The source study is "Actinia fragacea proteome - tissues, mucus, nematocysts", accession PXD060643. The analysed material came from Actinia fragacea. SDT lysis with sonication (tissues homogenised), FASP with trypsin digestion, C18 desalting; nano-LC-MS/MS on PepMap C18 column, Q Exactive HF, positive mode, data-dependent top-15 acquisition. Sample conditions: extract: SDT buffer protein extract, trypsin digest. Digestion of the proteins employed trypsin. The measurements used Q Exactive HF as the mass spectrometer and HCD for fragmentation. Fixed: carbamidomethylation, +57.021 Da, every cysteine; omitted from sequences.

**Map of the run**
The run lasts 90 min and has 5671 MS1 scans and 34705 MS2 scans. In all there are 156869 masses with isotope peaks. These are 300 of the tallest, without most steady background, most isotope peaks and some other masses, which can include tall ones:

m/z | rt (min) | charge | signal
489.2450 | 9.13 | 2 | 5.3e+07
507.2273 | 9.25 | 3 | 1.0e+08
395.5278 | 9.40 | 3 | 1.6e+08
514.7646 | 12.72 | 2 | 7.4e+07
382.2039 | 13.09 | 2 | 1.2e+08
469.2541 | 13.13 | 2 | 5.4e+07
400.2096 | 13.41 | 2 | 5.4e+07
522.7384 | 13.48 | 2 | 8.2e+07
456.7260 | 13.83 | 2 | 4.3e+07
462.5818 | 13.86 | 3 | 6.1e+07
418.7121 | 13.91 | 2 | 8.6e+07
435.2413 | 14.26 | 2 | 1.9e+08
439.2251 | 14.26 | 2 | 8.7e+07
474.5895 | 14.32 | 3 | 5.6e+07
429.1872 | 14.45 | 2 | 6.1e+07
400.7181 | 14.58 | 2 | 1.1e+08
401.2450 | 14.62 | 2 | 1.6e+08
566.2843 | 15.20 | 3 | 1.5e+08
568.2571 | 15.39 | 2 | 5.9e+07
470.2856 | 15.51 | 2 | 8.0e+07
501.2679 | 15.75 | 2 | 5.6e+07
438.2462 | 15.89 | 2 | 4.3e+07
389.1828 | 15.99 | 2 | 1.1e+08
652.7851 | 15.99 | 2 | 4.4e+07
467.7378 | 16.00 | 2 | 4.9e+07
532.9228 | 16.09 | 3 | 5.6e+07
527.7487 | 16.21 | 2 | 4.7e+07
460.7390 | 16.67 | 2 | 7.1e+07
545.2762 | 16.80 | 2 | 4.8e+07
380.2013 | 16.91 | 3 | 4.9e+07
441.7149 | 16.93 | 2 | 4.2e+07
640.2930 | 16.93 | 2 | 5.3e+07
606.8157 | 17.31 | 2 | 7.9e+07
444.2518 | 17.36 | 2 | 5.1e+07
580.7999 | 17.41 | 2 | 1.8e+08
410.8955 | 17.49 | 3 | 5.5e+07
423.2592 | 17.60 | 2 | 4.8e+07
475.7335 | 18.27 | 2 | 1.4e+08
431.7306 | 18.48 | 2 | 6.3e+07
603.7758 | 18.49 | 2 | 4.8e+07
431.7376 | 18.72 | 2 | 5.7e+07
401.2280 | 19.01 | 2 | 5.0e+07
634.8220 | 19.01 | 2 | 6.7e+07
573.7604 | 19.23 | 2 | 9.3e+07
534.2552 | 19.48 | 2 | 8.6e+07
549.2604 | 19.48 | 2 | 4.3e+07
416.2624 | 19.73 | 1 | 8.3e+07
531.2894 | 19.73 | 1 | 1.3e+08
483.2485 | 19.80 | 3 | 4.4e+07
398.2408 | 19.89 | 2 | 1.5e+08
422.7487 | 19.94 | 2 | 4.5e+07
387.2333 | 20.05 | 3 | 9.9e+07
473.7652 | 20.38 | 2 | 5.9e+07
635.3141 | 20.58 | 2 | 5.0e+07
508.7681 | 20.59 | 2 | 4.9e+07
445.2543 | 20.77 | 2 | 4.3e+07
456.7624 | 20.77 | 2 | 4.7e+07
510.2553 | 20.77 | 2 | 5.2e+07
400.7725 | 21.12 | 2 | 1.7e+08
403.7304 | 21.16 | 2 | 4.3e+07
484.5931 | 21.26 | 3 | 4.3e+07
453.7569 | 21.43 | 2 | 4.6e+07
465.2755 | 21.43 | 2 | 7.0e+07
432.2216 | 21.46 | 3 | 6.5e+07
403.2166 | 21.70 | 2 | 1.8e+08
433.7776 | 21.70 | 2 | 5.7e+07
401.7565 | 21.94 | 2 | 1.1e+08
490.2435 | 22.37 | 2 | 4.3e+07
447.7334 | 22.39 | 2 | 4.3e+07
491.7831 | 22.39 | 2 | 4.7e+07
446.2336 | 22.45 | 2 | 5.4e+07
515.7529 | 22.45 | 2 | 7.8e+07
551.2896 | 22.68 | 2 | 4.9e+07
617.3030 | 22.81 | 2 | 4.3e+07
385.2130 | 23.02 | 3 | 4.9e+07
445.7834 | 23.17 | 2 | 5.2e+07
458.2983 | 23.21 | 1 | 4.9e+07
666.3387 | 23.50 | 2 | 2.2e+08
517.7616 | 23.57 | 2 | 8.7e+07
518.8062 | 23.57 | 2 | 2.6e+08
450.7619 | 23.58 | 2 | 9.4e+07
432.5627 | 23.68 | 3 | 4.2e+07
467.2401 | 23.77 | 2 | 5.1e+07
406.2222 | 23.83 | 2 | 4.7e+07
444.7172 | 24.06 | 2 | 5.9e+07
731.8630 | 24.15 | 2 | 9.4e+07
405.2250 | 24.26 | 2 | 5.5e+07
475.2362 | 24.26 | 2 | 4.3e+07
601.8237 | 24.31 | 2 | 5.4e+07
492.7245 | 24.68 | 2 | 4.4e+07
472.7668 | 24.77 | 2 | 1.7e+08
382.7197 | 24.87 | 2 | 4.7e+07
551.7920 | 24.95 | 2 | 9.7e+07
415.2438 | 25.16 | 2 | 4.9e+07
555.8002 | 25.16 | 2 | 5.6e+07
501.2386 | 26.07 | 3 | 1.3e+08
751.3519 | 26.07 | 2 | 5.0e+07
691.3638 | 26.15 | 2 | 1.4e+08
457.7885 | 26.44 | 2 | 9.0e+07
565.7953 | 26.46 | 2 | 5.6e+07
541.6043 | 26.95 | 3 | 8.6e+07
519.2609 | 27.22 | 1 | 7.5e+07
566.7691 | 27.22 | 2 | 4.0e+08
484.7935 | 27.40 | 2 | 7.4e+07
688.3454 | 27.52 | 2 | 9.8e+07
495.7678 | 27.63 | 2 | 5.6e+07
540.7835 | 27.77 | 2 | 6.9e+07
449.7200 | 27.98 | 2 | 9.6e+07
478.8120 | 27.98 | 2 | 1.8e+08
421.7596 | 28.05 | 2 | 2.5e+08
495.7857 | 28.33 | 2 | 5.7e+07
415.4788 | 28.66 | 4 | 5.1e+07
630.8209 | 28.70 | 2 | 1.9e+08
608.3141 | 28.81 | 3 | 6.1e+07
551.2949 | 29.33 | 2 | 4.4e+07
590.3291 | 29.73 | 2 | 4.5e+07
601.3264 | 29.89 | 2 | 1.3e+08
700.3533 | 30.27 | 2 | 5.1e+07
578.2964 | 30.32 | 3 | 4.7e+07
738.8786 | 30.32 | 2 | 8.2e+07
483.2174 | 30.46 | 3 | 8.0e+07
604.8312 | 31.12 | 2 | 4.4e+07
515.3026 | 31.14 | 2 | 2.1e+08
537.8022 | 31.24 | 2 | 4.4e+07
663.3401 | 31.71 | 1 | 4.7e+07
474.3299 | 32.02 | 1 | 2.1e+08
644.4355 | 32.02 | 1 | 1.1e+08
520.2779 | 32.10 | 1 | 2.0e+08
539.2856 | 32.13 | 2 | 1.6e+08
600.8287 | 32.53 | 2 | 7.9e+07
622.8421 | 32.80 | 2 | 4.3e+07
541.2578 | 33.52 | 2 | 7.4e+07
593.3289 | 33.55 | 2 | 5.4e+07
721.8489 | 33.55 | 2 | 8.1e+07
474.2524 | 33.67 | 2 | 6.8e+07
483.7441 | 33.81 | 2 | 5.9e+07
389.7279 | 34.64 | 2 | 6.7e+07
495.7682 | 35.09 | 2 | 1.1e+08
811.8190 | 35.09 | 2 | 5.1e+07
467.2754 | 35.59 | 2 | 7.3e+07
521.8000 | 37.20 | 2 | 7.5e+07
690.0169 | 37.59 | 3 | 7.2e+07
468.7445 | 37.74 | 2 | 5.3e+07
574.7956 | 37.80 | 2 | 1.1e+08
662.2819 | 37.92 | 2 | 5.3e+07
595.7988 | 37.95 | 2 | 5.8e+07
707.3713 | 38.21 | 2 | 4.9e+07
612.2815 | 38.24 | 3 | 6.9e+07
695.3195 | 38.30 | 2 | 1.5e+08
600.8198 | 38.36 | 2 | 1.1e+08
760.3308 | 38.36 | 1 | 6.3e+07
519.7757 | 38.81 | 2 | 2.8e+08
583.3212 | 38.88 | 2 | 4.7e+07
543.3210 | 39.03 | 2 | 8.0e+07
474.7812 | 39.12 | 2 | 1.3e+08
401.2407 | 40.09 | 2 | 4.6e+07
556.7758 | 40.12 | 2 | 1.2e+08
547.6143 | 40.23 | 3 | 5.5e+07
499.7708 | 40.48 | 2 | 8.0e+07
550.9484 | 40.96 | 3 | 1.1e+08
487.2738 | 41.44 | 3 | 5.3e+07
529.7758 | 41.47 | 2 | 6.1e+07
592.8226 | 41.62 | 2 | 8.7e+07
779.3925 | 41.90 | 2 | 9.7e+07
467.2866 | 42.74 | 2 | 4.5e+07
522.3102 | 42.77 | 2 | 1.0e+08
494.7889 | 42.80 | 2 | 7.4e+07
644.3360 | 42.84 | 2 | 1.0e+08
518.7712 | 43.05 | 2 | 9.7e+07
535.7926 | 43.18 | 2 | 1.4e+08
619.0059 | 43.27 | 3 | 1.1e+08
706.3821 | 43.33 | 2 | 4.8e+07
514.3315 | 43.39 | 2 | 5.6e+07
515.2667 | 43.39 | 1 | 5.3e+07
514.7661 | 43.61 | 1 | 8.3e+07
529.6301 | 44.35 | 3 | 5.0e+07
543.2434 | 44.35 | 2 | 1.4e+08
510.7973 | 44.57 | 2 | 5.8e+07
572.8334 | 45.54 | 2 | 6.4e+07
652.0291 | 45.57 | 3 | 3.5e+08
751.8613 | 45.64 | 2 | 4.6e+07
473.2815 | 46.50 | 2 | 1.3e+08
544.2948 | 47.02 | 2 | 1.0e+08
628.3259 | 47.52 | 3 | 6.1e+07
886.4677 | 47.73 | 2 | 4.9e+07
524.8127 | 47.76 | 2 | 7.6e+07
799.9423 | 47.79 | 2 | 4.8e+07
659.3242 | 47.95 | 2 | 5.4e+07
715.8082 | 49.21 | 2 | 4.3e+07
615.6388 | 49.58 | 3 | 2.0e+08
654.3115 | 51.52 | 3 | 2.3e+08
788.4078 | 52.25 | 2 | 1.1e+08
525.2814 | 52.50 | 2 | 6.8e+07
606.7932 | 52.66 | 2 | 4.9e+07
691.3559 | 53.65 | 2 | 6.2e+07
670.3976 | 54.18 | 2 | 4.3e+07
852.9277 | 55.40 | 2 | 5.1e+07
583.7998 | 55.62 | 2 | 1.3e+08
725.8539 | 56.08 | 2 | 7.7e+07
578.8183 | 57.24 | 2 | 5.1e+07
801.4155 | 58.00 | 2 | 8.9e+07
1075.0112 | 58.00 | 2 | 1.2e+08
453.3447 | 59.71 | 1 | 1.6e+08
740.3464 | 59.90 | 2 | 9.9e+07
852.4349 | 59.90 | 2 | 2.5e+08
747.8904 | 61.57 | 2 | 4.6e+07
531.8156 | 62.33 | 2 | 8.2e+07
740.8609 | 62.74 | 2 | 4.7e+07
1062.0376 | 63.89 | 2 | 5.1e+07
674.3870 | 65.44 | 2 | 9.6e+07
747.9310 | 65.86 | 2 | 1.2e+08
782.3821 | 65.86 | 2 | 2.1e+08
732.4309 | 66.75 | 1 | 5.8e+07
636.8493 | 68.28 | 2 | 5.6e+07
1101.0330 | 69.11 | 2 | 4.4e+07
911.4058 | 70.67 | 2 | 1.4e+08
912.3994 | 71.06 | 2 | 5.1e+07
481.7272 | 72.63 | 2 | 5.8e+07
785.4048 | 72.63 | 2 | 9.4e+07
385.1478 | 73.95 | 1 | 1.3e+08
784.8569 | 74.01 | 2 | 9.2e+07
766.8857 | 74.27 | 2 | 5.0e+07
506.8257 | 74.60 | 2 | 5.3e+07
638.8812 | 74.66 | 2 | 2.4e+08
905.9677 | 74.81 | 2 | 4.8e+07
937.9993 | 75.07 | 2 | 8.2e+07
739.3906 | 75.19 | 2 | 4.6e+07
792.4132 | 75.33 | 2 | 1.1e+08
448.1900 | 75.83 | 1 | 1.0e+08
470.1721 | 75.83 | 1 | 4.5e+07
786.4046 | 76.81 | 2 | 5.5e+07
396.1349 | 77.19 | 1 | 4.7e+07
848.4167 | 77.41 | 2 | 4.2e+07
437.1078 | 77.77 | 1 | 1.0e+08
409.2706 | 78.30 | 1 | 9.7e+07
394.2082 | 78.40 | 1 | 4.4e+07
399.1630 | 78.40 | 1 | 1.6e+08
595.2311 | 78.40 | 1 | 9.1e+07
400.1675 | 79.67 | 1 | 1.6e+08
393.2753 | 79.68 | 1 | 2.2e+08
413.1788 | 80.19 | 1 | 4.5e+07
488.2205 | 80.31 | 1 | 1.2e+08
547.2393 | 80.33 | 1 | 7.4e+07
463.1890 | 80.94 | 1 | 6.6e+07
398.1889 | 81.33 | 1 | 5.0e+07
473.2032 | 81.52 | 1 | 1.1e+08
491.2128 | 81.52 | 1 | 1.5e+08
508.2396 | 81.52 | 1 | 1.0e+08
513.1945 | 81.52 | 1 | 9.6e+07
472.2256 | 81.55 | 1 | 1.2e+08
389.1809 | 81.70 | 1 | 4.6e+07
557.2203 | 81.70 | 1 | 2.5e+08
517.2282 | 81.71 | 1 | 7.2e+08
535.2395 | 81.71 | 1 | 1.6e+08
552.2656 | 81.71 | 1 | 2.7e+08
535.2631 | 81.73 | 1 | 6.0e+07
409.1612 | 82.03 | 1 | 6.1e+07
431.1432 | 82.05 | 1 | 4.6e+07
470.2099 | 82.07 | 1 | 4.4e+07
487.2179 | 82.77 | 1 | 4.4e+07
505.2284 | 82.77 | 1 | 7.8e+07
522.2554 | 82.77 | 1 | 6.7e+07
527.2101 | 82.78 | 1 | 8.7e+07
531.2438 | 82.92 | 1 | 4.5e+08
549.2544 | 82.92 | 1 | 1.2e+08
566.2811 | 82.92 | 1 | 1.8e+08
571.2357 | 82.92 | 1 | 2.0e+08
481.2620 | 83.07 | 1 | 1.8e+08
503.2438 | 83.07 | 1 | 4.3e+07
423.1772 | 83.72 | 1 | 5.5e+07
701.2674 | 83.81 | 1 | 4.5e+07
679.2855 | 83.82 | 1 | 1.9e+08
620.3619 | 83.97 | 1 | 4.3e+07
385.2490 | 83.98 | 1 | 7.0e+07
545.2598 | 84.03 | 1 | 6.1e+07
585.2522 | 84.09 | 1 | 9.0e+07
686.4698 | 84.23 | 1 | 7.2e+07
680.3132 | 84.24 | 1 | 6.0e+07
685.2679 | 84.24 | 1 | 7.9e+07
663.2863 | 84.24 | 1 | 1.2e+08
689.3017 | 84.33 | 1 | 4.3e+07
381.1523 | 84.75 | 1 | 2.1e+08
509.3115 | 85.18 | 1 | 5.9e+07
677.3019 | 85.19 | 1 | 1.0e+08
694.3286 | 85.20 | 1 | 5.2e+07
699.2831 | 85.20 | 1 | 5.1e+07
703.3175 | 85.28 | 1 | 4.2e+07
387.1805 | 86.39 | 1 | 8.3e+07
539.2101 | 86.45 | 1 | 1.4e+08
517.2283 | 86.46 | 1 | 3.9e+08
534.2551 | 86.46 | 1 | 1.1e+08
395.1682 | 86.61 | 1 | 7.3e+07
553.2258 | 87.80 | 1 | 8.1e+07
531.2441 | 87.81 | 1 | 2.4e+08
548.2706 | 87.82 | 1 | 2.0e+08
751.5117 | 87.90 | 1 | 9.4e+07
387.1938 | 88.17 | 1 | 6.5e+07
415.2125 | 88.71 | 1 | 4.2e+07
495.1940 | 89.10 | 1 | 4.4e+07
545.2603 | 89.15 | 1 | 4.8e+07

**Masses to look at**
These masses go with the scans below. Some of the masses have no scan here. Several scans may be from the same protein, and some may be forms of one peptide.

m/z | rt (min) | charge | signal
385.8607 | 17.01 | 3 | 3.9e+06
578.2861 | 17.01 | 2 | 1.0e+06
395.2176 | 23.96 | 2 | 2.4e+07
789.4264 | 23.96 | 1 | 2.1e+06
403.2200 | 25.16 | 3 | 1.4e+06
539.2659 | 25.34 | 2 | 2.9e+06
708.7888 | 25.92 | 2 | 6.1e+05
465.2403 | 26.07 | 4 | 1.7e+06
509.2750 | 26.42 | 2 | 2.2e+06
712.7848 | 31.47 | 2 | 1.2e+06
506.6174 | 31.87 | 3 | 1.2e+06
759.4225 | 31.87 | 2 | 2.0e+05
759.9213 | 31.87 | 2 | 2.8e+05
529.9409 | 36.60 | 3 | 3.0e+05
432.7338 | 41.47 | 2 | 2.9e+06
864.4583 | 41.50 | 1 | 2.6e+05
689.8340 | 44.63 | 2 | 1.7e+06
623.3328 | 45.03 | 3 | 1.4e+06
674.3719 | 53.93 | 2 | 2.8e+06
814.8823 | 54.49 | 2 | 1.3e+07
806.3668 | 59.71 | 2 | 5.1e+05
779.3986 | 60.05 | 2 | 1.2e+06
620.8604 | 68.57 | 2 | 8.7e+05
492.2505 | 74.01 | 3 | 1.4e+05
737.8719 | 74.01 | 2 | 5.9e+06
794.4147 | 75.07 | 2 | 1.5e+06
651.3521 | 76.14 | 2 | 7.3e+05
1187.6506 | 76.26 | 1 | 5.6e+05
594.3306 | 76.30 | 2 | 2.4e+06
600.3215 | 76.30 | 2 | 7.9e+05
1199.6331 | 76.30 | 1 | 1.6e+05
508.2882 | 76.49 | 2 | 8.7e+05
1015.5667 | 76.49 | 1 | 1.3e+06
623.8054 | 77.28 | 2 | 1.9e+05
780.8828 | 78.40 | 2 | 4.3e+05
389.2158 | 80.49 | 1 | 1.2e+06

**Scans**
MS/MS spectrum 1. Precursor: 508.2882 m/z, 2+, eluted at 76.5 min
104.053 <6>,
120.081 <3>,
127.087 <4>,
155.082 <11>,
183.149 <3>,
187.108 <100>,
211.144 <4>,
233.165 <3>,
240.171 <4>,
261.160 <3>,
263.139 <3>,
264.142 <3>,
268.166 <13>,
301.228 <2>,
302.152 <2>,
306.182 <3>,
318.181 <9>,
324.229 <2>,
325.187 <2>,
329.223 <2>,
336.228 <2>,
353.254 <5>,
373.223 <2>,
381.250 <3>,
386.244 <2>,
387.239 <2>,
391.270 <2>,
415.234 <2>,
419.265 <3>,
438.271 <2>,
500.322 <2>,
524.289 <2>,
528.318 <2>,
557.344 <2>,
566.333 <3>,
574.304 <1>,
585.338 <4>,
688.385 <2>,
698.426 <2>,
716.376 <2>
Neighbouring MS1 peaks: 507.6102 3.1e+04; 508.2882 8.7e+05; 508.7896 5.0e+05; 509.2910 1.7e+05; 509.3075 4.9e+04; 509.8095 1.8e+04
Candidate: GPLIFIGMPA (very strong, 99%)
Protein: chitinase (LOC116307000, A0A6P8J0J2, Actinia tenebrosa)
Fragment ions: y2 187.108, b2 155.082, b3 268.166, b4 381.250, b5 528.318, b7 698.426, a2 127.087, a3 240.171, a4 353.254, a5 500.322, internal PL-CO 183.149, internal PL 211.144, internal IF-CO 233.165, internal IF 261.160, internal IGM 302.152, internal FIG 318.181, internal PLI 324.229, Imm-M 104.053, Imm-F 120.081

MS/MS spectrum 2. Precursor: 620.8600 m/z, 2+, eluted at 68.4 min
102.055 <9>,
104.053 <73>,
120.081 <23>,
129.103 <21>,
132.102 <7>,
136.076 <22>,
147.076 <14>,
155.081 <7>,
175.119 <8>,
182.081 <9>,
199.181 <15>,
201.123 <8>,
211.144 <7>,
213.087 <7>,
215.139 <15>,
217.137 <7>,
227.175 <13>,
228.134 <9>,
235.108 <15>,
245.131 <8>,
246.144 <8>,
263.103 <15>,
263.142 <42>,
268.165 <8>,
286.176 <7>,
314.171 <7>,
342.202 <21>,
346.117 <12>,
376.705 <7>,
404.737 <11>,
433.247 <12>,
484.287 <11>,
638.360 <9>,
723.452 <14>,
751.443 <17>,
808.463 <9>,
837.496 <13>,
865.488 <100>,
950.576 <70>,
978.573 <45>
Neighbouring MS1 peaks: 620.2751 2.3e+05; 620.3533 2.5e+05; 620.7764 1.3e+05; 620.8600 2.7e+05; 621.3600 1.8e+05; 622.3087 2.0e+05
Candidate: VRDLPGIGGIML (very strong, 99%)
Protein: chitinase (LOC116307000, A0A6P8J0J2, Actinia tenebrosa)
Fragment ions: y1 132.102, y2 263.142, y4 433.247, b4 484.287, b6 638.360, b7 751.443, b8 808.463, b8^2 404.737, b9 865.488, b10 978.573, y2-H2O 245.131, a7 723.452, a9 837.496, a10 950.576, internal PG 155.081, internal LP 211.144, internal GIG 228.134, internal LPG 268.165, Imm-M 104.053

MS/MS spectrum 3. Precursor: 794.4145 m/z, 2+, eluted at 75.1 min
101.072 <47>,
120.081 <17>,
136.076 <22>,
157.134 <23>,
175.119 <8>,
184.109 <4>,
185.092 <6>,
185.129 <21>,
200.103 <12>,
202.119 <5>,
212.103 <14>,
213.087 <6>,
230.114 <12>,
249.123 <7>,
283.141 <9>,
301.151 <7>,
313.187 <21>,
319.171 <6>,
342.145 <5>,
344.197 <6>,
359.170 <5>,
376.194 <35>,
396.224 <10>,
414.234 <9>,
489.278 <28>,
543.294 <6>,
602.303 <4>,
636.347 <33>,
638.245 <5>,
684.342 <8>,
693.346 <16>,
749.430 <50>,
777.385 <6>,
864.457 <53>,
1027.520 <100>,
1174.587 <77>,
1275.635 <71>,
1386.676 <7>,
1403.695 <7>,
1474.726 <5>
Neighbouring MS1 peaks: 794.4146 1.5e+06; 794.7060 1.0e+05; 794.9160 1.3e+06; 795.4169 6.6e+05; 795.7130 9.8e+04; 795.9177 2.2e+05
Candidate: LAQTFYDLFLGGSR (very strong, 99%)
Protein: chitinase (LOC116307000, A0A6P8J0J2, Actinia tenebrosa)
Fragment ions: y1 175.119, y3 319.171, y4 376.194, y5 489.278, y6 636.347, y7 749.430, y8 864.457, y9 1027.520, y10 1174.587, y11 1275.635, y12 1403.695, y13 1474.726, b2 185.129, b3 313.187, b4 414.234, y4-NH3 359.170, y12-NH3 1386.676, y12-H2O^2 693.346, b4-H2O 396.224, b5-H2O 543.294, a2 157.134, internal AQ 200.103, internal QT-CO 202.119, internal QT-H2O 212.103, internal QT 230.114, internal TF 249.123, internal AQT-H2O 283.141, internal AQT 301.151, Imm-Q 101.072, Imm-F 120.081, Imm-Y 136.076

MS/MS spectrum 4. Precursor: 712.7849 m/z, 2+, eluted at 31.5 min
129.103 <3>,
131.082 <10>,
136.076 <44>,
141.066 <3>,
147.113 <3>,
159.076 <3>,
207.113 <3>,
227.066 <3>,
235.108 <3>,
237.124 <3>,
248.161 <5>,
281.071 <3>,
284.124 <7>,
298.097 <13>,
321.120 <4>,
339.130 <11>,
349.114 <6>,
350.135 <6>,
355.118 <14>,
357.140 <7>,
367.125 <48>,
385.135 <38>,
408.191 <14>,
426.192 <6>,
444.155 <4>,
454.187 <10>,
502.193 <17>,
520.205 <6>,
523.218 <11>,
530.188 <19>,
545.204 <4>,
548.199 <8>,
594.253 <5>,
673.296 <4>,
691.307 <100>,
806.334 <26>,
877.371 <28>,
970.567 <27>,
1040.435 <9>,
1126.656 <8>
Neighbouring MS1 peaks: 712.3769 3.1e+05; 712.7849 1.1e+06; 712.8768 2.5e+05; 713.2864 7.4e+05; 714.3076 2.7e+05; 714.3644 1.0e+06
Candidate: [Gln->pyro-Glu]-QDGTYADPADCTK (very strong, 99%)
Protein: chitinase (LOC116307000, A0A6P8J0J2, Actinia tenebrosa)
Fragment ions: y1 147.113, y2 248.161, y3 408.191, y4 523.218, y5 594.253, y6 691.307, y7 806.334, y8 877.371, y9 1040.435, b2 227.066, b4 385.135, b5 548.199, y1-H2O 129.103, y6-H2O 673.296, b4-H2O 367.125, b5-H2O 530.188, a4 357.140, a5 520.205, internal GT-CO 131.082, internal GT-H2O 141.066, internal GT 159.076, internal YA-CO 207.113, internal YA 235.108, internal ADP 284.124, internal YAD 350.135, internal PADC 444.155, internal PADCT 545.204, Imm-Y 136.076

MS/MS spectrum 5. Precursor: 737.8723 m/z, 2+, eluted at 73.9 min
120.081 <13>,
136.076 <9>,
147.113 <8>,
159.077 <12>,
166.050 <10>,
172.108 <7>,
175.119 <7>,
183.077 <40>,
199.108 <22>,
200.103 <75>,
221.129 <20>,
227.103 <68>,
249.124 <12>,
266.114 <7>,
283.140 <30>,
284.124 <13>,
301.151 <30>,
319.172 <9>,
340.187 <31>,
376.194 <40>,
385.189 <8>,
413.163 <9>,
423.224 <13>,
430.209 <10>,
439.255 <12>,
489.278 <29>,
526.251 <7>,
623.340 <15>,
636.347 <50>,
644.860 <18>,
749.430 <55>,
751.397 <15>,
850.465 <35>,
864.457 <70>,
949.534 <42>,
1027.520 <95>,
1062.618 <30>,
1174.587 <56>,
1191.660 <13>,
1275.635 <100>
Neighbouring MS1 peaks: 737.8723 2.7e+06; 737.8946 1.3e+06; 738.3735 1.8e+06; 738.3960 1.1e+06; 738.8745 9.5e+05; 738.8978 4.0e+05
Against scan 3, this peptide measures about 113.08 Da lighter. Shared peaks include scan 3's y4, y5, y6, y7, y8, y9, y10 and y11. Shifted by that mass: scan 3's b3 to 200.103 (b2 here), b4 to 301.151 (b3 here).
Candidate: AQTFYDLFLGGSR (very strong, 99%)
Protein: chitinase (LOC116307000, A0A6P8J0J2, Actinia tenebrosa)
Fragment ions: y1 175.119, y3 319.172, y4 376.194, y5 489.278, y6 636.347, y7 749.430, y8 864.457, y9 1027.520, y10 1174.587, y11 1275.635, b2 200.103, b3 301.151, b2-NH3 183.077, b3-H2O 283.140, b3-NH3 284.124, b4-H2O 430.209, a2 172.108, internal TF-CO 221.129, internal TF 249.124, Imm-F 120.081, Imm-Y 136.076

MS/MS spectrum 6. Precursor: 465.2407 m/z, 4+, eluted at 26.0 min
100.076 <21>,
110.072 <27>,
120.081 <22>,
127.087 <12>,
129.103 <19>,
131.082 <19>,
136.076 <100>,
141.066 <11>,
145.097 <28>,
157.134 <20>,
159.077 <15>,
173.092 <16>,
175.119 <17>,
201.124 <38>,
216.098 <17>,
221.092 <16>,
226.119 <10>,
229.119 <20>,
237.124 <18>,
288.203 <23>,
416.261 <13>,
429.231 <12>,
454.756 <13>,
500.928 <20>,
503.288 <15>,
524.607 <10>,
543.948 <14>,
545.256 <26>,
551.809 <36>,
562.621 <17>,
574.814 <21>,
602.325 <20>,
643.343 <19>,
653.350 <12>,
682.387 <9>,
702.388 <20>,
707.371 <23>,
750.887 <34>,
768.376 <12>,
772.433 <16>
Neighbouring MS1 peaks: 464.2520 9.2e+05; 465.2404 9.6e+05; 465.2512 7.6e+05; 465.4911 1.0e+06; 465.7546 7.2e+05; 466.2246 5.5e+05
Candidate: ATGGASGAHFYRPPAELR (very strong, 99%)
Protein: chitinase (LOC116307000, A0A6P8J0J2, Actinia tenebrosa)
Fragment ions: y1 175.119, y2 288.203, y6 682.387, y9^2 574.814, y10^2 643.343, y10^3 429.231, y12^2 707.371, y13^2 750.887, y13^3 500.928, y14^3 524.607, y16^3 562.621, b2 173.092, a2 145.097, internal TG-CO 131.082, internal TG-H2O 141.066, internal TG 159.077, internal TGG 216.098, Imm-H 110.072, Imm-F 120.081, Imm-Y 136.076

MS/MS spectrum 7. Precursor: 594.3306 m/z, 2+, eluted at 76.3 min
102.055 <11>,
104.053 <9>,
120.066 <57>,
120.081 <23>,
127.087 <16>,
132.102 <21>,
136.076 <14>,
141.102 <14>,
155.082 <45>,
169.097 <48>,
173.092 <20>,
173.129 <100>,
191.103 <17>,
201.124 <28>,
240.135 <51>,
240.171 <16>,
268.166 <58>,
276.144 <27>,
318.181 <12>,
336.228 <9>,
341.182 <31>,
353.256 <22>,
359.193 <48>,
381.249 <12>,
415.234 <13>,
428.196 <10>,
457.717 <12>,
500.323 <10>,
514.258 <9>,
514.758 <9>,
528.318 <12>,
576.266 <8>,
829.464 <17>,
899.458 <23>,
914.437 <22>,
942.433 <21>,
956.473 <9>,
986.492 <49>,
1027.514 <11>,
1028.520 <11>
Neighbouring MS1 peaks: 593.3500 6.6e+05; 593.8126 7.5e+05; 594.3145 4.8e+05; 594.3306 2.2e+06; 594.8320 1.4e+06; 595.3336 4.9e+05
Against scan 1, the neutral mass is about 172.08 Da heavier. Shared peaks include that scan's b2, b3, b4 and b5. Shifted by that mass: that scan's y2 to 359.193 (y4 here).
Candidate: GPLIFIGMPAAT (very strong, 99%)
Protein: chitinase (LOC116307000, A0A6P8J0J2, Actinia tenebrosa)
Fragment ions: y1 120.066, y2 191.103, y4 359.193, b2 155.082, b3 268.166, b4 381.249, b5 528.318, b8 829.464, y1-H2O 102.055, y2-H2O 173.092, y4-H2O 341.182, a2 127.087, a3 240.171, a4 353.256, a5 500.323, internal PA-CO 141.102, internal PA 169.097, internal PAA 240.135, internal FIG 318.181, Imm-M 104.053, Imm-F 120.081

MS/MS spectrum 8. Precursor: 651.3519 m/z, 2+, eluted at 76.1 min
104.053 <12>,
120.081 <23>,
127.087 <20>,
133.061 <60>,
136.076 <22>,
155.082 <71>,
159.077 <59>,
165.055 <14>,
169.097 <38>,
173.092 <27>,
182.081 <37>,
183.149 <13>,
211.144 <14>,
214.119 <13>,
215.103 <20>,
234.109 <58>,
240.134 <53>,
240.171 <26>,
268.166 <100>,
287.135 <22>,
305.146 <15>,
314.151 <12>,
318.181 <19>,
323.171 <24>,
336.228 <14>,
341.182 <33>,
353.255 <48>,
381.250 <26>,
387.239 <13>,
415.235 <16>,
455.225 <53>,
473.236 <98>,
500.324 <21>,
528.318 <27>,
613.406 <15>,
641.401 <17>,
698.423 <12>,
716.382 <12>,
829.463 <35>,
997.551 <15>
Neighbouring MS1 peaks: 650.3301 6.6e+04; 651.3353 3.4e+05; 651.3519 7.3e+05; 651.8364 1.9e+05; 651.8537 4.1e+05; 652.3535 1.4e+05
Against scan 7, the neutral mass is about 114.04 Da heavier. Shared peaks include that scan's b2, b3, b4, b5 and b8. Moved by the same mass: that scan's y1 to 234.109 (y3 here), y2 to 305.146 (y4 here), y4 to 473.236 (y6 here).
Candidate: GPLIFIGMPAATGG (very strong, 99%)
Protein: chitinase (LOC116307000, A0A6P8J0J2, Actinia tenebrosa)
Fragment ions: y2 133.061, y3 234.109, y4 305.146, y6 473.236, b2 155.082, b3 268.166, b4 381.250, b5 528.318, b6 641.401, b7 698.423, b8 829.463, b10 997.551, y4-H2O 287.135, y6-H2O 455.225, a2 127.087, a3 240.171, a4 353.255, a5 500.324, a6 613.406, internal TG 159.077, internal PA 169.097, internal AT 173.092, internal PL-CO 183.149, internal PL 211.144, internal PAA 240.134, internal FIG 318.181, internal PAAT 341.182, Imm-M 104.053, Imm-F 120.081

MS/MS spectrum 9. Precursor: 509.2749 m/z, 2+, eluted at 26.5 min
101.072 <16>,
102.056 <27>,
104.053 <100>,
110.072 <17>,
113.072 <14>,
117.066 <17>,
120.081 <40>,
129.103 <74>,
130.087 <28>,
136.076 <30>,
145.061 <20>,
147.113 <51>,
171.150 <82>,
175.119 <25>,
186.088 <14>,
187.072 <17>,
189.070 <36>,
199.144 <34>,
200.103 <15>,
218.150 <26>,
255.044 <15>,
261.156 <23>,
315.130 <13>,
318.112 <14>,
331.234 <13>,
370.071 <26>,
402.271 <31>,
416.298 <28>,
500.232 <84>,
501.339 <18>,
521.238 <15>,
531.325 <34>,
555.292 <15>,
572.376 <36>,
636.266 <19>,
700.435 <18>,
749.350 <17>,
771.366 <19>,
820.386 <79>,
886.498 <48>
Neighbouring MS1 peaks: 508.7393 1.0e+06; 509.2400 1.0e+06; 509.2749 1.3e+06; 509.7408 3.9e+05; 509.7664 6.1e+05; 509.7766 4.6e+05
Candidate: MGEQAVALAK (very strong, 99%)
Protein: Propionyl-CoA carboxylase alpha chain, mitochondrial (LOC116286391, A0A6P8GWY6, Actinia tenebrosa)
Fragment ions: y1 147.113, y2 218.150, y3 331.234, y4 402.271, y5 501.339, y6 572.376, y7 700.435, y9 886.498, b2 189.070, b3 318.112, y1-H2O 129.103, y1-NH3 130.087, internal GEQ 315.130, Imm-Q 101.072, Imm-E 102.056, Imm-M 104.053

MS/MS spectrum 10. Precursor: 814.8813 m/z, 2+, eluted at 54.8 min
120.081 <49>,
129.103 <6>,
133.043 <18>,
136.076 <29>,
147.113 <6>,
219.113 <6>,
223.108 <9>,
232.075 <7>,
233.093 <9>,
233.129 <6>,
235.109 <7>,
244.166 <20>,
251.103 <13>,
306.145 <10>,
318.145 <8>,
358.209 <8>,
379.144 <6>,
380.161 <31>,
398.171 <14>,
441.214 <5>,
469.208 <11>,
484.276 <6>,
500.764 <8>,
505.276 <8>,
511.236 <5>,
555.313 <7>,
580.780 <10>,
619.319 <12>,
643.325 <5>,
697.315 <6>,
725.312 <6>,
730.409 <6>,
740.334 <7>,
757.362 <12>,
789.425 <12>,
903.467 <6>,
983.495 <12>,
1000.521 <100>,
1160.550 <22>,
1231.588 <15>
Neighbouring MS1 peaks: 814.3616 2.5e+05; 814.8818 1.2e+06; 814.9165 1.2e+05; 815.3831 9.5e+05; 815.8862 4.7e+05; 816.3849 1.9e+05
Candidate: YSFACPNGLNFNPK (very strong, 99%)
Protein: chitinase (LOC116307000, A0A6P8J0J2, Actinia tenebrosa)
Fragment ions: y1 147.113, y2 244.166, y3 358.209, y4 505.276, y5 619.319, y7 789.425, y8 903.467, y9 1000.521, y9^2 500.764, y10 1160.550, y10^2 580.780, y11 1231.588, b2 251.103, b3 398.171, b4 469.208, y1-H2O 129.103, y9-NH3 983.495, b2-H2O 233.093, b3-H2O 380.161, a2 223.108, a4 441.214, internal FA 219.113, internal AC 232.075, internal SF 235.109, internal SFA 306.145, internal FAC 379.144, internal PNGLNF 643.325, Imm-F 120.081, Imm-C(cam) 133.043, Imm-Y 136.076

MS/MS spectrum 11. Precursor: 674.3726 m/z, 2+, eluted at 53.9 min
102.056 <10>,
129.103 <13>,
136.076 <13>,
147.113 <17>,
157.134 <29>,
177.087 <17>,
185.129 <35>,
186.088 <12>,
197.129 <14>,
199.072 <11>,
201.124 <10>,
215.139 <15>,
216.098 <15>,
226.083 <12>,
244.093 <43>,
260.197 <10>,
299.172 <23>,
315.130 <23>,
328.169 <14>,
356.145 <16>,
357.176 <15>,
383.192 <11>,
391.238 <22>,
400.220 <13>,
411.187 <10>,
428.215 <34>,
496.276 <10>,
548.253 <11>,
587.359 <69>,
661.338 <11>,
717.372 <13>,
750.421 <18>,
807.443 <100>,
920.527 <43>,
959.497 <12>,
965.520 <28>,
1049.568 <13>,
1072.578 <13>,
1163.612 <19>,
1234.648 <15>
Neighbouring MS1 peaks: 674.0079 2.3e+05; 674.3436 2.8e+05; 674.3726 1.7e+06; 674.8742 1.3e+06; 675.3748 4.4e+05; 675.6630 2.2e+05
Candidate: IANEIGYPVMLK (very strong, 99%)
Protein: Propionyl-CoA carboxylase alpha chain, mitochondrial (LOC116286391, A0A6P8GWY6, Actinia tenebrosa)
Fragment ions: y1 147.113, y2 260.197, y3 391.238, y5 587.359, y6 750.421, y7 807.443, y8 920.527, y9 1049.568, y10 1163.612, y11 1234.648, b2 185.129, b3 299.172, b4 428.215, y1-H2O 129.103, b4-NH3 411.187, a2 157.134, a4 400.220, internal AN 186.088, internal PV 197.129, internal NE-CO 216.098, internal NE-H2O 226.083, internal NE 244.093, internal ANE 315.130, internal PVM 328.169, internal NEI 357.176, Imm-E 102.056, Imm-Y 136.076

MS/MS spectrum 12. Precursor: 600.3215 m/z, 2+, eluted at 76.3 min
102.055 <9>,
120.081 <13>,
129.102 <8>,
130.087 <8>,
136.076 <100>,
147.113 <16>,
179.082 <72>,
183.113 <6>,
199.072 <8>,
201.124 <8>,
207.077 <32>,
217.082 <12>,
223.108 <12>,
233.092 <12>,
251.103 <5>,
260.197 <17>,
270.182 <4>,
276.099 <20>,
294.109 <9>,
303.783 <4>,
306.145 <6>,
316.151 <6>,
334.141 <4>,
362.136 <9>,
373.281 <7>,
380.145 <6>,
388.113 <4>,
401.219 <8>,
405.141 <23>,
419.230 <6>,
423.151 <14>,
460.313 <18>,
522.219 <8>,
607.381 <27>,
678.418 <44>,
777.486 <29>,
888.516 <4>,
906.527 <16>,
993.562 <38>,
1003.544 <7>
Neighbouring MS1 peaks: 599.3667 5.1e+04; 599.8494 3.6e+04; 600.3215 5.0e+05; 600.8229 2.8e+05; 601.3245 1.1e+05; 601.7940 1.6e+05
Candidate: [Carbamyl]-YSEVAFSLLK (strong, 85%); else other (very weak, 15%)
Protein: chitinase (LOC116307000, A0A6P8J0J2, Actinia tenebrosa)
Fragment ions: y1 147.113, y2 260.197, y3 373.281, y4 460.313, y5 607.381, y6 678.418, y7 777.486, y8 906.527, y9 993.562, b1 207.077, b2 294.109, b3 423.151, b4 522.219, y1-H2O 129.102, y1-NH3 130.087, y8-H2O 888.516, b2-H2O 276.099, b3-H2O 405.141, a1 179.082, internal SL-H2O 183.113, internal SE-H2O 199.072, internal SL 201.124, internal SE 217.082, internal AFS 306.145, internal SEV 316.151, internal AFSL 419.230, Imm-E 102.055, Imm-F 120.081, Imm-Y 136.076

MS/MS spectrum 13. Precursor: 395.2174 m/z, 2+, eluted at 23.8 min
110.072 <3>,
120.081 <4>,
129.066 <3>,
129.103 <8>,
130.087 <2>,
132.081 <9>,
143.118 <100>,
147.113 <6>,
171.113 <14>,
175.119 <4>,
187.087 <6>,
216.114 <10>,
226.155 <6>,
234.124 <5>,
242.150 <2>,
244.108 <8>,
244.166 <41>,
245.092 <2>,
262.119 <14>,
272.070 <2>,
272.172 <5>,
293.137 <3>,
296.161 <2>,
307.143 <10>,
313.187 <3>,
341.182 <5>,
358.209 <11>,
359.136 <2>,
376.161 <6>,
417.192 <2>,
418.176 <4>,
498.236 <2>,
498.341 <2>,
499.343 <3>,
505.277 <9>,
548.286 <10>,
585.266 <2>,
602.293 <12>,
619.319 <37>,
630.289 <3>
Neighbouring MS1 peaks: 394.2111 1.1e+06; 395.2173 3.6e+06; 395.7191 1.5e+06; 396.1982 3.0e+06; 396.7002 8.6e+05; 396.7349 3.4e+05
Compared with scan 10, this peptide measures about 839.33 Da lighter. Recurring here: scan 10's y1, y2, y3, y4 and y5.
Candidate: GLNFNPK (strong, 85%); else other (very weak, 15%)
Protein: chitinase (LOC116307000, A0A6P8J0J2, Actinia tenebrosa)
Fragment ions: y1 147.113, y2 244.166, y3 358.209, y4 505.277, y5 619.319, b2 171.113, y1-H2O 129.103, y1-NH3 130.087, y2-H2O 226.155, y3-NH3 341.182, y5-NH3 602.293, a2 143.118, internal NF-CO 234.124, internal NF 262.119, internal NFN 376.161, Imm-F 120.081

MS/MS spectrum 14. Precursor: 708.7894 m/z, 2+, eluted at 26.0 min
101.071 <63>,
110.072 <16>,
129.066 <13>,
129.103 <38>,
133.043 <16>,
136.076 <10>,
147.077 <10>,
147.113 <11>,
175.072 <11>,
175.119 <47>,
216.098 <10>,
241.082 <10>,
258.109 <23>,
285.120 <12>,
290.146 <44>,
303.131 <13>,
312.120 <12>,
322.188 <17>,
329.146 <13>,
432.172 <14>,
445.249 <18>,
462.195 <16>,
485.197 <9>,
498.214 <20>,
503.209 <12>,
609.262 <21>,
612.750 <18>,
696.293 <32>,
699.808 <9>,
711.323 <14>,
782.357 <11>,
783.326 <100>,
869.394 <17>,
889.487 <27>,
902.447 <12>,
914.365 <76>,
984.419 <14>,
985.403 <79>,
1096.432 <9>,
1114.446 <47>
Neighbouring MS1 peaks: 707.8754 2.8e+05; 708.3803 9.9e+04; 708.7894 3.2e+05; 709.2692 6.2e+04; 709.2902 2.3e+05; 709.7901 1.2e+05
Candidate: SSQEAMSSFGDDR (very strong, 99%)
Protein: Propionyl-CoA carboxylase alpha chain, mitochondrial (LOC116286391, A0A6P8GWY6, Actinia tenebrosa)
Fragment ions: y1 175.119, y2 290.146, y4 462.195, y5 609.262, y6 696.293, y7 783.326, y8 914.365, y9 985.403, y10 1114.446, b2 175.072, b3 303.131, b4 432.172, b5 503.209, y10-H2O 1096.432, y11-H2O^2 612.750, b3-H2O 285.120, b5-H2O 485.197, a2 147.077, internal SQ 216.098, internal QE 258.109, internal QEA 329.146, Imm-Q 101.071

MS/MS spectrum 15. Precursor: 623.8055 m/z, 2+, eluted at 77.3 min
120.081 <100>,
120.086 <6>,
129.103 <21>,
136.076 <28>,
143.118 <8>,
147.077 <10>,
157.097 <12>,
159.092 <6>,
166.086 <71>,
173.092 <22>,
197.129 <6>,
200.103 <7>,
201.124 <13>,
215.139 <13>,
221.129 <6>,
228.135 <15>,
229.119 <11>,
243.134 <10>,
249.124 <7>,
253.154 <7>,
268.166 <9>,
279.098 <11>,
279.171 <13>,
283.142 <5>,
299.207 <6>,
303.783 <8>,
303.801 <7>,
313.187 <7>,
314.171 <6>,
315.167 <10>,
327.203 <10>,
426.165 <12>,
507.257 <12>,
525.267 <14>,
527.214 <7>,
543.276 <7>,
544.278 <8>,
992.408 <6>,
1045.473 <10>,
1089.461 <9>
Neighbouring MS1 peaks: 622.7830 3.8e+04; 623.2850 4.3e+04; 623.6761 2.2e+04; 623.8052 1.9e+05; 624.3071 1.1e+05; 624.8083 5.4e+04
Candidate: ELAQTFYDLF (very strong, 99%)
Protein: chitinase (LOC116307000, A0A6P8J0J2, Actinia tenebrosa)
Fragment ions: y1 166.086, y2 279.171, b2 243.134, b3 314.171, b5 543.276, b5-H2O 525.267, a2 215.139, internal AQ 200.103, internal DL-CO 201.124, internal TF-CO 221.129, internal DL 229.119, internal TF 249.124, internal YD 279.098, internal LAQ 313.187, internal FYD 426.165, internal TFYD 527.214, Imm-F 120.081, Imm-Y 136.076

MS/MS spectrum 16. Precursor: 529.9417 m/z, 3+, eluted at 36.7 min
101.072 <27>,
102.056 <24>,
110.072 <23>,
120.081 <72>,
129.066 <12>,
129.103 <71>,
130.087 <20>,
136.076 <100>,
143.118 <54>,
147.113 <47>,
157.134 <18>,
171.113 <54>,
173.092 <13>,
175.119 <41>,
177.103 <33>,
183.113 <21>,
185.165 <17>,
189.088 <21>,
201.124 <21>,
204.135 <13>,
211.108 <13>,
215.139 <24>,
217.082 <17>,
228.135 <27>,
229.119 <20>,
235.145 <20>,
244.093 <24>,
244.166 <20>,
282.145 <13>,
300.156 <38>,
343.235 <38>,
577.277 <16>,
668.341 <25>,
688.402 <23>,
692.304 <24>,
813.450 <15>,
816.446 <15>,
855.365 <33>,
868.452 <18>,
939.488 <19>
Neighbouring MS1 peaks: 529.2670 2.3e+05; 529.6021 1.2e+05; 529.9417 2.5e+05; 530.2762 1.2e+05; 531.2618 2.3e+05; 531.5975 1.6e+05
Candidate: VAVYSEADADALHVK (moderate, 80%); else other (very weak, 20%)
Protein: Propionyl-CoA carboxylase alpha chain, mitochondrial (LOC116286391, A0A6P8GWY6, Actinia tenebrosa), if the peptide is right
Fragment ions: y1 147.113, y8 868.452, y9 939.488, b2 171.113, y1-H2O 129.103, y1-NH3 130.087, a2 143.118, internal DAL 300.156, Imm-E 102.056, Imm-H 110.072, Imm-Y 136.076

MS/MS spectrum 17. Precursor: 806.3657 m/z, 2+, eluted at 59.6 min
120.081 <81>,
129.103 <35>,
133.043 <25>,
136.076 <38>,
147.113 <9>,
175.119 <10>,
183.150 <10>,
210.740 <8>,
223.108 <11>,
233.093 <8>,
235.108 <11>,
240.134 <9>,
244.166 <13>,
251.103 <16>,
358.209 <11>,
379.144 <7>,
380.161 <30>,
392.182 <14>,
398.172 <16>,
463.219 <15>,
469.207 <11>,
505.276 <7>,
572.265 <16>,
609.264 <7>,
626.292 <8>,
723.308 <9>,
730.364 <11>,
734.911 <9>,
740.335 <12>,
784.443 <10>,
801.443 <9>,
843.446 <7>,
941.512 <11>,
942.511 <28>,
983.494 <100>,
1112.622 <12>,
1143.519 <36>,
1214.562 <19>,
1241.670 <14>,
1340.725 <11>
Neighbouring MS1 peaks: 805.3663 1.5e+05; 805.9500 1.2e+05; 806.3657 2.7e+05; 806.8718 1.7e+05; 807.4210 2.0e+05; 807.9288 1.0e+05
Candidate: YSFACPN[Ammonia-loss]GLNFNPK (very weak, 35%); else YSFACPNGLN[Ammonia-loss]FNPK (very weak, 35%); else other (very weak, 30%)
Positional isomers that this scan does not fully resolve.
Protein: chitinase (LOC116307000, A0A6P8J0J2, Actinia tenebrosa), if the peptide is right
Fragment ions (top candidate): y1 147.113, y2 244.166, y3 358.209, y4 505.276, y9 983.494, y10 1143.519, y10^2 572.265, y11 1214.562, b2 251.103, b3 398.172, b4 469.207, y1-H2O 129.103, b2-H2O 233.093, b3-H2O 380.161, a2 223.108, internal SF 235.108, internal FAC 379.144, internal PN[Ammonia-loss]GLNF 626.292, Imm-F 120.081, Imm-C(cam) 133.043, Imm-Y 136.076

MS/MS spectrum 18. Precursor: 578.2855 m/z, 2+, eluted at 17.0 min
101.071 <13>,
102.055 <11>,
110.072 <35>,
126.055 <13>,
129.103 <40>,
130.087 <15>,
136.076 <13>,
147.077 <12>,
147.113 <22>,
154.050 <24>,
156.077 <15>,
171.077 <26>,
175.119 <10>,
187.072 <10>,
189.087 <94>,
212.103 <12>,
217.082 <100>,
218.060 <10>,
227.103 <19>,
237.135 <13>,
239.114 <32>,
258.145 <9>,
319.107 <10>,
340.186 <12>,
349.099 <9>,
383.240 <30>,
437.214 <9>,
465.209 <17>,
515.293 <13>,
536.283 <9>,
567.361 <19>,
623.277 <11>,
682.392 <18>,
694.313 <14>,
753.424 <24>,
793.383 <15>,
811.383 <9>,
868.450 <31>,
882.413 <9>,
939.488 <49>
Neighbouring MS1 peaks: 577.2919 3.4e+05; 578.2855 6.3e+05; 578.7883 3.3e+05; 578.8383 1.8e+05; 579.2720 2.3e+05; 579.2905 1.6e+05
Candidate: SEADADALHVK (very strong, 99%)
Protein: Propionyl-CoA carboxylase alpha chain, mitochondrial (LOC116286391, A0A6P8GWY6, Actinia tenebrosa)
Fragment ions: y1 147.113, y3 383.240, y5 567.361, y6 682.392, y7 753.424, y8 868.450, y9 939.488, b2 217.082, y1-H2O 129.103, y1-NH3 130.087, a2 189.087, internal AD 187.072, internal HV 237.135, internal DALH 437.214, Imm-E 102.055, Imm-H 110.072

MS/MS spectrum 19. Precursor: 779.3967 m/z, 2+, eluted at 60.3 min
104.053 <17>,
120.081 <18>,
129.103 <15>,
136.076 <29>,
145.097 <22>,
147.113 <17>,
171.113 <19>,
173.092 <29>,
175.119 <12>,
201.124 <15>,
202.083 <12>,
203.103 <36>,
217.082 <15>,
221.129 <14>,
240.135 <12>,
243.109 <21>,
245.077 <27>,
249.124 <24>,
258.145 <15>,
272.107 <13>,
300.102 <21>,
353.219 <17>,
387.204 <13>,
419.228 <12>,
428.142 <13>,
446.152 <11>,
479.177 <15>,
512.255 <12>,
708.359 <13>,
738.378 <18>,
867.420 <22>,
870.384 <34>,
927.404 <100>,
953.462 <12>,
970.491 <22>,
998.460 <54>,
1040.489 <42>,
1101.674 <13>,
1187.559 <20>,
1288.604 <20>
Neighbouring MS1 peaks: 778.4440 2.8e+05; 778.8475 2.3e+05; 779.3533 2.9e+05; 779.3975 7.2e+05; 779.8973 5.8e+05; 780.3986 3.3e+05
Candidate: IGVTFIGPCTYAMK (very strong, 99%)
Protein: Propionyl-CoA carboxylase alpha chain, mitochondrial (LOC116286391, A0A6P8GWY6, Actinia tenebrosa)
Fragment ions: y1 147.113, y4 512.255, y7 870.384, y8 927.404, y9 1040.489, y10 1187.559, y11 1288.604, b2 171.113, y1-H2O 129.103, b4-H2O 353.219, internal GVT-H2O 240.135, internal GVT 258.145, internal TFIG 419.228, Imm-M 104.053, Imm-F 120.081, Imm-Y 136.076

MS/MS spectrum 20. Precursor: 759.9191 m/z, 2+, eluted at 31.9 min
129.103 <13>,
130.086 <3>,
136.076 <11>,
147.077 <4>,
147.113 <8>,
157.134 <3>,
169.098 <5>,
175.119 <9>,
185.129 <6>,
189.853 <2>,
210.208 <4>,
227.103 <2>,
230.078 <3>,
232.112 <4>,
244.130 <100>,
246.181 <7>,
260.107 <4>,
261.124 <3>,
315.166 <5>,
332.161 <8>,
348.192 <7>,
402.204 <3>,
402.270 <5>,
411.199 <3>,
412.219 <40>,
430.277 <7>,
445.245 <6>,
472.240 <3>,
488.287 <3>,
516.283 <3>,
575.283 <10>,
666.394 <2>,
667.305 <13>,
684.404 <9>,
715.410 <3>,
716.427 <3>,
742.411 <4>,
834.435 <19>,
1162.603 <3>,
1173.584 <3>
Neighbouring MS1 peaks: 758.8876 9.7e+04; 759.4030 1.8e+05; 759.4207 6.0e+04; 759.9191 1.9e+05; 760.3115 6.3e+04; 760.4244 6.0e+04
Candidate: KAGVNTIPGYDGVVK selected as M+1 (strong, 90%)
Protein: Propionyl-CoA carboxylase alpha chain, mitochondrial (LOC116286391, A0A6P8GWY6, Actinia tenebrosa)
Fragment ions: y1 147.113, y2 246.181, y4 402.270, y8 834.435, y11 1162.603, b7 684.404, b12 1173.584, y1-H2O 129.103, y1-NH3 130.086, b7-H2O 666.394, internal VNT 315.166, Imm-Y 136.076

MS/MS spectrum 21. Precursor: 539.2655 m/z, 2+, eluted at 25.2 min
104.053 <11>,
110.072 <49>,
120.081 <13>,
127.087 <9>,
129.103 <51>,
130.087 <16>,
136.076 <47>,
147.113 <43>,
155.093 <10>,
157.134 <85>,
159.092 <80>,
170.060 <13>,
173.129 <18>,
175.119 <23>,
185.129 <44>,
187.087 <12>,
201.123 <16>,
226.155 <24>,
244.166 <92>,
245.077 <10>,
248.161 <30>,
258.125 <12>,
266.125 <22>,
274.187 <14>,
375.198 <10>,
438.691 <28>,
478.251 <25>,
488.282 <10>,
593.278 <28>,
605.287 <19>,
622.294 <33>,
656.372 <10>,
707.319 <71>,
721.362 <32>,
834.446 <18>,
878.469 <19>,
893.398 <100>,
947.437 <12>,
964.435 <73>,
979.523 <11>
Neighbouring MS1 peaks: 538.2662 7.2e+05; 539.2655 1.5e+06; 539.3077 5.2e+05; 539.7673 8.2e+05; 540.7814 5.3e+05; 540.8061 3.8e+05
Candidate: IAWNDTETK (very strong, 99%)
Protein: Propionyl-CoA carboxylase alpha chain, mitochondrial (LOC116286391, A0A6P8GWY6, Actinia tenebrosa)
Fragment ions: y1 147.113, y2 248.161, y4 478.251, y5 593.278, y6 707.319, y7 893.398, y8 964.435, b2 185.129, y1-H2O 129.103, y1-NH3 130.087, y7-NH3^2 438.691, a2 157.134, internal AW 258.125, Imm-W 159.092

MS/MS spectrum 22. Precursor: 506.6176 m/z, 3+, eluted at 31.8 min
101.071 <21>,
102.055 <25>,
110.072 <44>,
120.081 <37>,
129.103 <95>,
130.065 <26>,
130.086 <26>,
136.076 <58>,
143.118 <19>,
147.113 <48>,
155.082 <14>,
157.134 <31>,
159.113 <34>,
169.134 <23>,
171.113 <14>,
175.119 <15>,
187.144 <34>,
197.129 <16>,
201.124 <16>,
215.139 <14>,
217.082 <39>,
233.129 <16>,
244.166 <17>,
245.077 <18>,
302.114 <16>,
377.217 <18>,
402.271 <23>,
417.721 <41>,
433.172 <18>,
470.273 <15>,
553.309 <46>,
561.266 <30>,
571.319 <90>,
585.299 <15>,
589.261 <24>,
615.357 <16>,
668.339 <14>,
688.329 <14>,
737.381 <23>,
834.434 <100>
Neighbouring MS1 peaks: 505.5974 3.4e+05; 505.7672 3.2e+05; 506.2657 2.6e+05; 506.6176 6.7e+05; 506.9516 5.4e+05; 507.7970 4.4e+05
Candidate: KAGVNTIPGYDGVVK (strong, 90%)
Protein: Propionyl-CoA carboxylase alpha chain, mitochondrial (LOC116286391, A0A6P8GWY6, Actinia tenebrosa)
Fragment ions: y1 147.113, y4 402.271, y7 737.381, y8 834.434, y8^2 417.721, b5 470.273, b6 571.319, y1-H2O 129.103, y1-NH3 130.086, b6-H2O 553.309, internal PG 155.082, internal TI-CO 187.144, internal TI-H2O 197.129, internal TI 215.139, internal PGYD 433.172, internal PGYDGV 589.261, Imm-Y 136.076

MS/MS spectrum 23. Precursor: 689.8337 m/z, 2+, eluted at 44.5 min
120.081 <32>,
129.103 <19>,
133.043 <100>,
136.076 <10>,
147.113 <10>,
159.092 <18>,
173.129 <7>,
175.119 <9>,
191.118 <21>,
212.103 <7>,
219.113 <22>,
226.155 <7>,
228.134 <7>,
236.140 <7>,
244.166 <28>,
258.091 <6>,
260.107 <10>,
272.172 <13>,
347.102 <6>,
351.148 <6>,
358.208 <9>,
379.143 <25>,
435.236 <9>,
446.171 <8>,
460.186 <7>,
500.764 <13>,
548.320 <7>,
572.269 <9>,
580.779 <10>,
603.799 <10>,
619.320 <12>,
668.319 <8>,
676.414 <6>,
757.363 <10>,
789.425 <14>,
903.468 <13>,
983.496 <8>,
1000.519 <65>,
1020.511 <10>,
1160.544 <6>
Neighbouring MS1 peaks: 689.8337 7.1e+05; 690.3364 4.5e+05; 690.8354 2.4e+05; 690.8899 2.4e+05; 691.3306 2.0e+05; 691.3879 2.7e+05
Relative to scan 10, the neutral mass is about 250.10 Da lighter. Shared peaks include scan 10's y3, y5, y7, y8, y9, y9^2, y10 and y10^2. Shifted by that mass: that scan's b4 to 219.113 (b2 here).
Candidate: FACPNGLNFNPK (very strong, 99%)
Protein: chitinase (LOC116307000, A0A6P8J0J2, Actinia tenebrosa)
Fragment ions: y1 147.113, y2 244.166, y3 358.208, y5 619.320, y7 789.425, y8 903.468, y9 1000.519, y9^2 500.764, y10 1160.544, y10^2 580.779, b2 219.113, b3 379.143, y1-H2O 129.103, y2-H2O 226.155, y9-NH3 983.496, y10-NH3^2 572.269, a2 191.118, a3 351.148, internal PN 212.103, internal LN 228.134, internal CP 258.091, Imm-F 120.081, Imm-C(cam) 133.043

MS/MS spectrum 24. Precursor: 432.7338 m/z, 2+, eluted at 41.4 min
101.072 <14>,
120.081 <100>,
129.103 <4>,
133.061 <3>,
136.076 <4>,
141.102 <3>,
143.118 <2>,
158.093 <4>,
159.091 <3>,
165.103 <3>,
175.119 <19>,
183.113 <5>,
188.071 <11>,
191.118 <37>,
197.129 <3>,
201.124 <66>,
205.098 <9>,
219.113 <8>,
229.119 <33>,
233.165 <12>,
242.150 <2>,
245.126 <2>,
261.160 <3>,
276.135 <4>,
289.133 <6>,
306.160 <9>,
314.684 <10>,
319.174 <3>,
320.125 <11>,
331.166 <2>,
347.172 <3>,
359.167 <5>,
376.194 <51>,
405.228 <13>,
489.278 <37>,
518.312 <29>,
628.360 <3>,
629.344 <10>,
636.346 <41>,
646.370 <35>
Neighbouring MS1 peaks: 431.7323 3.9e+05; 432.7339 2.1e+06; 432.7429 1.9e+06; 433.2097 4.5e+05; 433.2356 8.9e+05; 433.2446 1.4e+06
Relative to scan 5, this peptide measures about 610.28 Da lighter. Shared peaks include that scan's y1, y3 and y6.
Candidate: DLFLGGSR (strong, 95%)
Protein: chitinase (LOC116307000, A0A6P8J0J2, Actinia tenebrosa)
Fragment ions: y1 175.119, y3 319.174, y6 636.346, b2 229.119, b3 376.194, b4 489.278, y1-NH3 158.093, y2-NH3 245.126, y4-NH3 359.167, a2 201.124, internal LF-CO 233.165, internal LF 261.160, Imm-F 120.081

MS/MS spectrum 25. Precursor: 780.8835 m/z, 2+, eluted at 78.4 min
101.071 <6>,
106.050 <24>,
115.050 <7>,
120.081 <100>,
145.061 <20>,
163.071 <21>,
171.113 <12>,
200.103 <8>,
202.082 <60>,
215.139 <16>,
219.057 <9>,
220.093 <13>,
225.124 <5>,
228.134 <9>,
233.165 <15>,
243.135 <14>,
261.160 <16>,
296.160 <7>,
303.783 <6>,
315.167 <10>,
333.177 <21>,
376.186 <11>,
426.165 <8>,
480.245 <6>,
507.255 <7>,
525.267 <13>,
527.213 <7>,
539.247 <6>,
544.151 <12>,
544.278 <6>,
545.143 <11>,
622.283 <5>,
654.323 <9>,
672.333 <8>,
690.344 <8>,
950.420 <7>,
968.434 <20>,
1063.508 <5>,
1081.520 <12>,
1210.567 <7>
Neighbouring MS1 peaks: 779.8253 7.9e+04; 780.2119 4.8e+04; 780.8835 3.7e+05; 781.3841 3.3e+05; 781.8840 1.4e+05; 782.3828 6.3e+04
Candidate: ELAQTFYDLFLGGS (very strong, 99%)
Protein: chitinase (LOC116307000, A0A6P8J0J2, Actinia tenebrosa)
Fragment ions: y1 106.050, y2 163.071, y3 220.093, y4 333.177, y5 480.245, b2 243.135, b6 690.344, b8 968.434, b9 1081.520, y2-H2O 145.061, y3-H2O 202.082, y4-H2O 315.167, b2-H2O 225.124, b3-H2O 296.160, b5-H2O 525.267, b6-H2O 672.333, b8-H2O 950.420, b9-H2O 1063.508, b10-H2O 1210.567, a2 215.139, internal GG 115.050, internal LG 171.113, internal AQ 200.103, internal LGG 228.134, internal LF-CO 233.165, internal LF 261.160, internal DLF 376.186, internal FYD 426.165, internal TFYD 527.213, internal FYDL 539.247, Imm-Q 101.071, Imm-F 120.081

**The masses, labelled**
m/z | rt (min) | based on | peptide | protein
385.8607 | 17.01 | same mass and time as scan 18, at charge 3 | SEADADALHVK | Propionyl-CoA carboxylase alpha chain, mitochondrial (A0A6P8GWY6)
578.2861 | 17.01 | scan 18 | SEADADALHVK | Propionyl-CoA carboxylase alpha chain, mitochondrial (A0A6P8GWY6)
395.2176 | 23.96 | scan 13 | GLNFNPK | chitinase (A0A6P8J0J2)
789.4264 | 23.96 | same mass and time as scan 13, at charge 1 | GLNFNPK | chitinase (A0A6P8J0J2)
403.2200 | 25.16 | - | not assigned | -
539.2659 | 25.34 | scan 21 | IAWNDTETK | Propionyl-CoA carboxylase alpha chain, mitochondrial (A0A6P8GWY6)
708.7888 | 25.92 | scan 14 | SSQEAMSSFGDDR | Propionyl-CoA carboxylase alpha chain, mitochondrial (A0A6P8GWY6)
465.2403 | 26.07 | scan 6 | ATGGASGAHFYRPPAELR | chitinase (A0A6P8J0J2)
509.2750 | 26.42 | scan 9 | MGEQAVALAK | Propionyl-CoA carboxylase alpha chain, mitochondrial (A0A6P8GWY6)
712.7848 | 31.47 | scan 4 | [Gln->pyro-Glu]-QDGTYADPADCTK | chitinase (A0A6P8J0J2)
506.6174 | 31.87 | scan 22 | KAGVNTIPGYDGVVK | Propionyl-CoA carboxylase alpha chain, mitochondrial (A0A6P8GWY6)
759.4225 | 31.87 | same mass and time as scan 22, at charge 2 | KAGVNTIPGYDGVVK | Propionyl-CoA carboxylase alpha chain, mitochondrial (A0A6P8GWY6)
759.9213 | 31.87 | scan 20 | KAGVNTIPGYDGVVK selected as M+1 | Propionyl-CoA carboxylase alpha chain, mitochondrial (A0A6P8GWY6)
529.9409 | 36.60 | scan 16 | VAVYSEADADALHVK (uncertain) | Propionyl-CoA carboxylase alpha chain, mitochondrial (A0A6P8GWY6), if the peptide is right
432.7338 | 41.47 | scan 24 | DLFLGGSR | chitinase (A0A6P8J0J2)
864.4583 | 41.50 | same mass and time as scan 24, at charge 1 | DLFLGGSR | chitinase (A0A6P8J0J2)
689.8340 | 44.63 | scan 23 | FACPNGLNFNPK | chitinase (A0A6P8J0J2)
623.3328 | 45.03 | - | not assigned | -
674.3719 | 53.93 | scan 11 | IANEIGYPVMLK | Propionyl-CoA carboxylase alpha chain, mitochondrial (A0A6P8GWY6)
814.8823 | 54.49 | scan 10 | YSFACPNGLNFNPK | chitinase (A0A6P8J0J2)
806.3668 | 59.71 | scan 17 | YSFACPN[Ammonia-loss]GLNFNPK (only a guess) | chitinase (A0A6P8J0J2), if the peptide is right
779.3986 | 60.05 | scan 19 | IGVTFIGPCTYAMK | Propionyl-CoA carboxylase alpha chain, mitochondrial (A0A6P8GWY6)
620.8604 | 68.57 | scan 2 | VRDLPGIGGIML | chitinase (A0A6P8J0J2)
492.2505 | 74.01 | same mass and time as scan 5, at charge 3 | AQTFYDLFLGGSR | chitinase (A0A6P8J0J2)
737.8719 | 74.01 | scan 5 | AQTFYDLFLGGSR | chitinase (A0A6P8J0J2)
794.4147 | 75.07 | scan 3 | LAQTFYDLFLGGSR | chitinase (A0A6P8J0J2)
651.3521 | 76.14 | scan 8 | GPLIFIGMPAATGG | chitinase (A0A6P8J0J2)
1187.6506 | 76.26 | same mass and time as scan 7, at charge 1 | GPLIFIGMPAAT | chitinase (A0A6P8J0J2)
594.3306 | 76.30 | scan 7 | GPLIFIGMPAAT | chitinase (A0A6P8J0J2)
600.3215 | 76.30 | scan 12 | [Carbamyl]-YSEVAFSLLK | chitinase (A0A6P8J0J2)
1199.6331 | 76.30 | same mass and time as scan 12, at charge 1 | [Carbamyl]-YSEVAFSLLK | chitinase (A0A6P8J0J2)
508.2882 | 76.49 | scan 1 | GPLIFIGMPA | chitinase (A0A6P8J0J2)
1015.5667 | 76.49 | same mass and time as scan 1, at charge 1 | GPLIFIGMPA | chitinase (A0A6P8J0J2)
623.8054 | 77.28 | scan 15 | ELAQTFYDLF | chitinase (A0A6P8J0J2)
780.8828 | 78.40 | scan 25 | ELAQTFYDLFLGGS | chitinase (A0A6P8J0J2)
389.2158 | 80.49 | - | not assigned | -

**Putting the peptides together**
- Scans 1, 2, 3, 4, 5, 6, 7, 8, 10, 12, 13, 15, 23, 24 and 25: 15 peptides of chitinase (LOC116307000, A0A6P8J0J2, Actinia tenebrosa). These scans cover residues 141-155, 272-299, 305-316, 332-341, 383-395 and 405-418 of its 430 residues. Scan 17 may belong here too.
- Scans 9, 11, 14, 18, 19, 20, 21 and 22: 7 peptides of Propionyl-CoA carboxylase alpha chain, mitochondrial (LOC116286391, A0A6P8GWY6, Actinia tenebrosa). These scans cover residues 78-88, 143-156, 170-184, 192-203, 215-223, 229-241 and 300-309 of its 718 residues. Scan 16 may belong here too.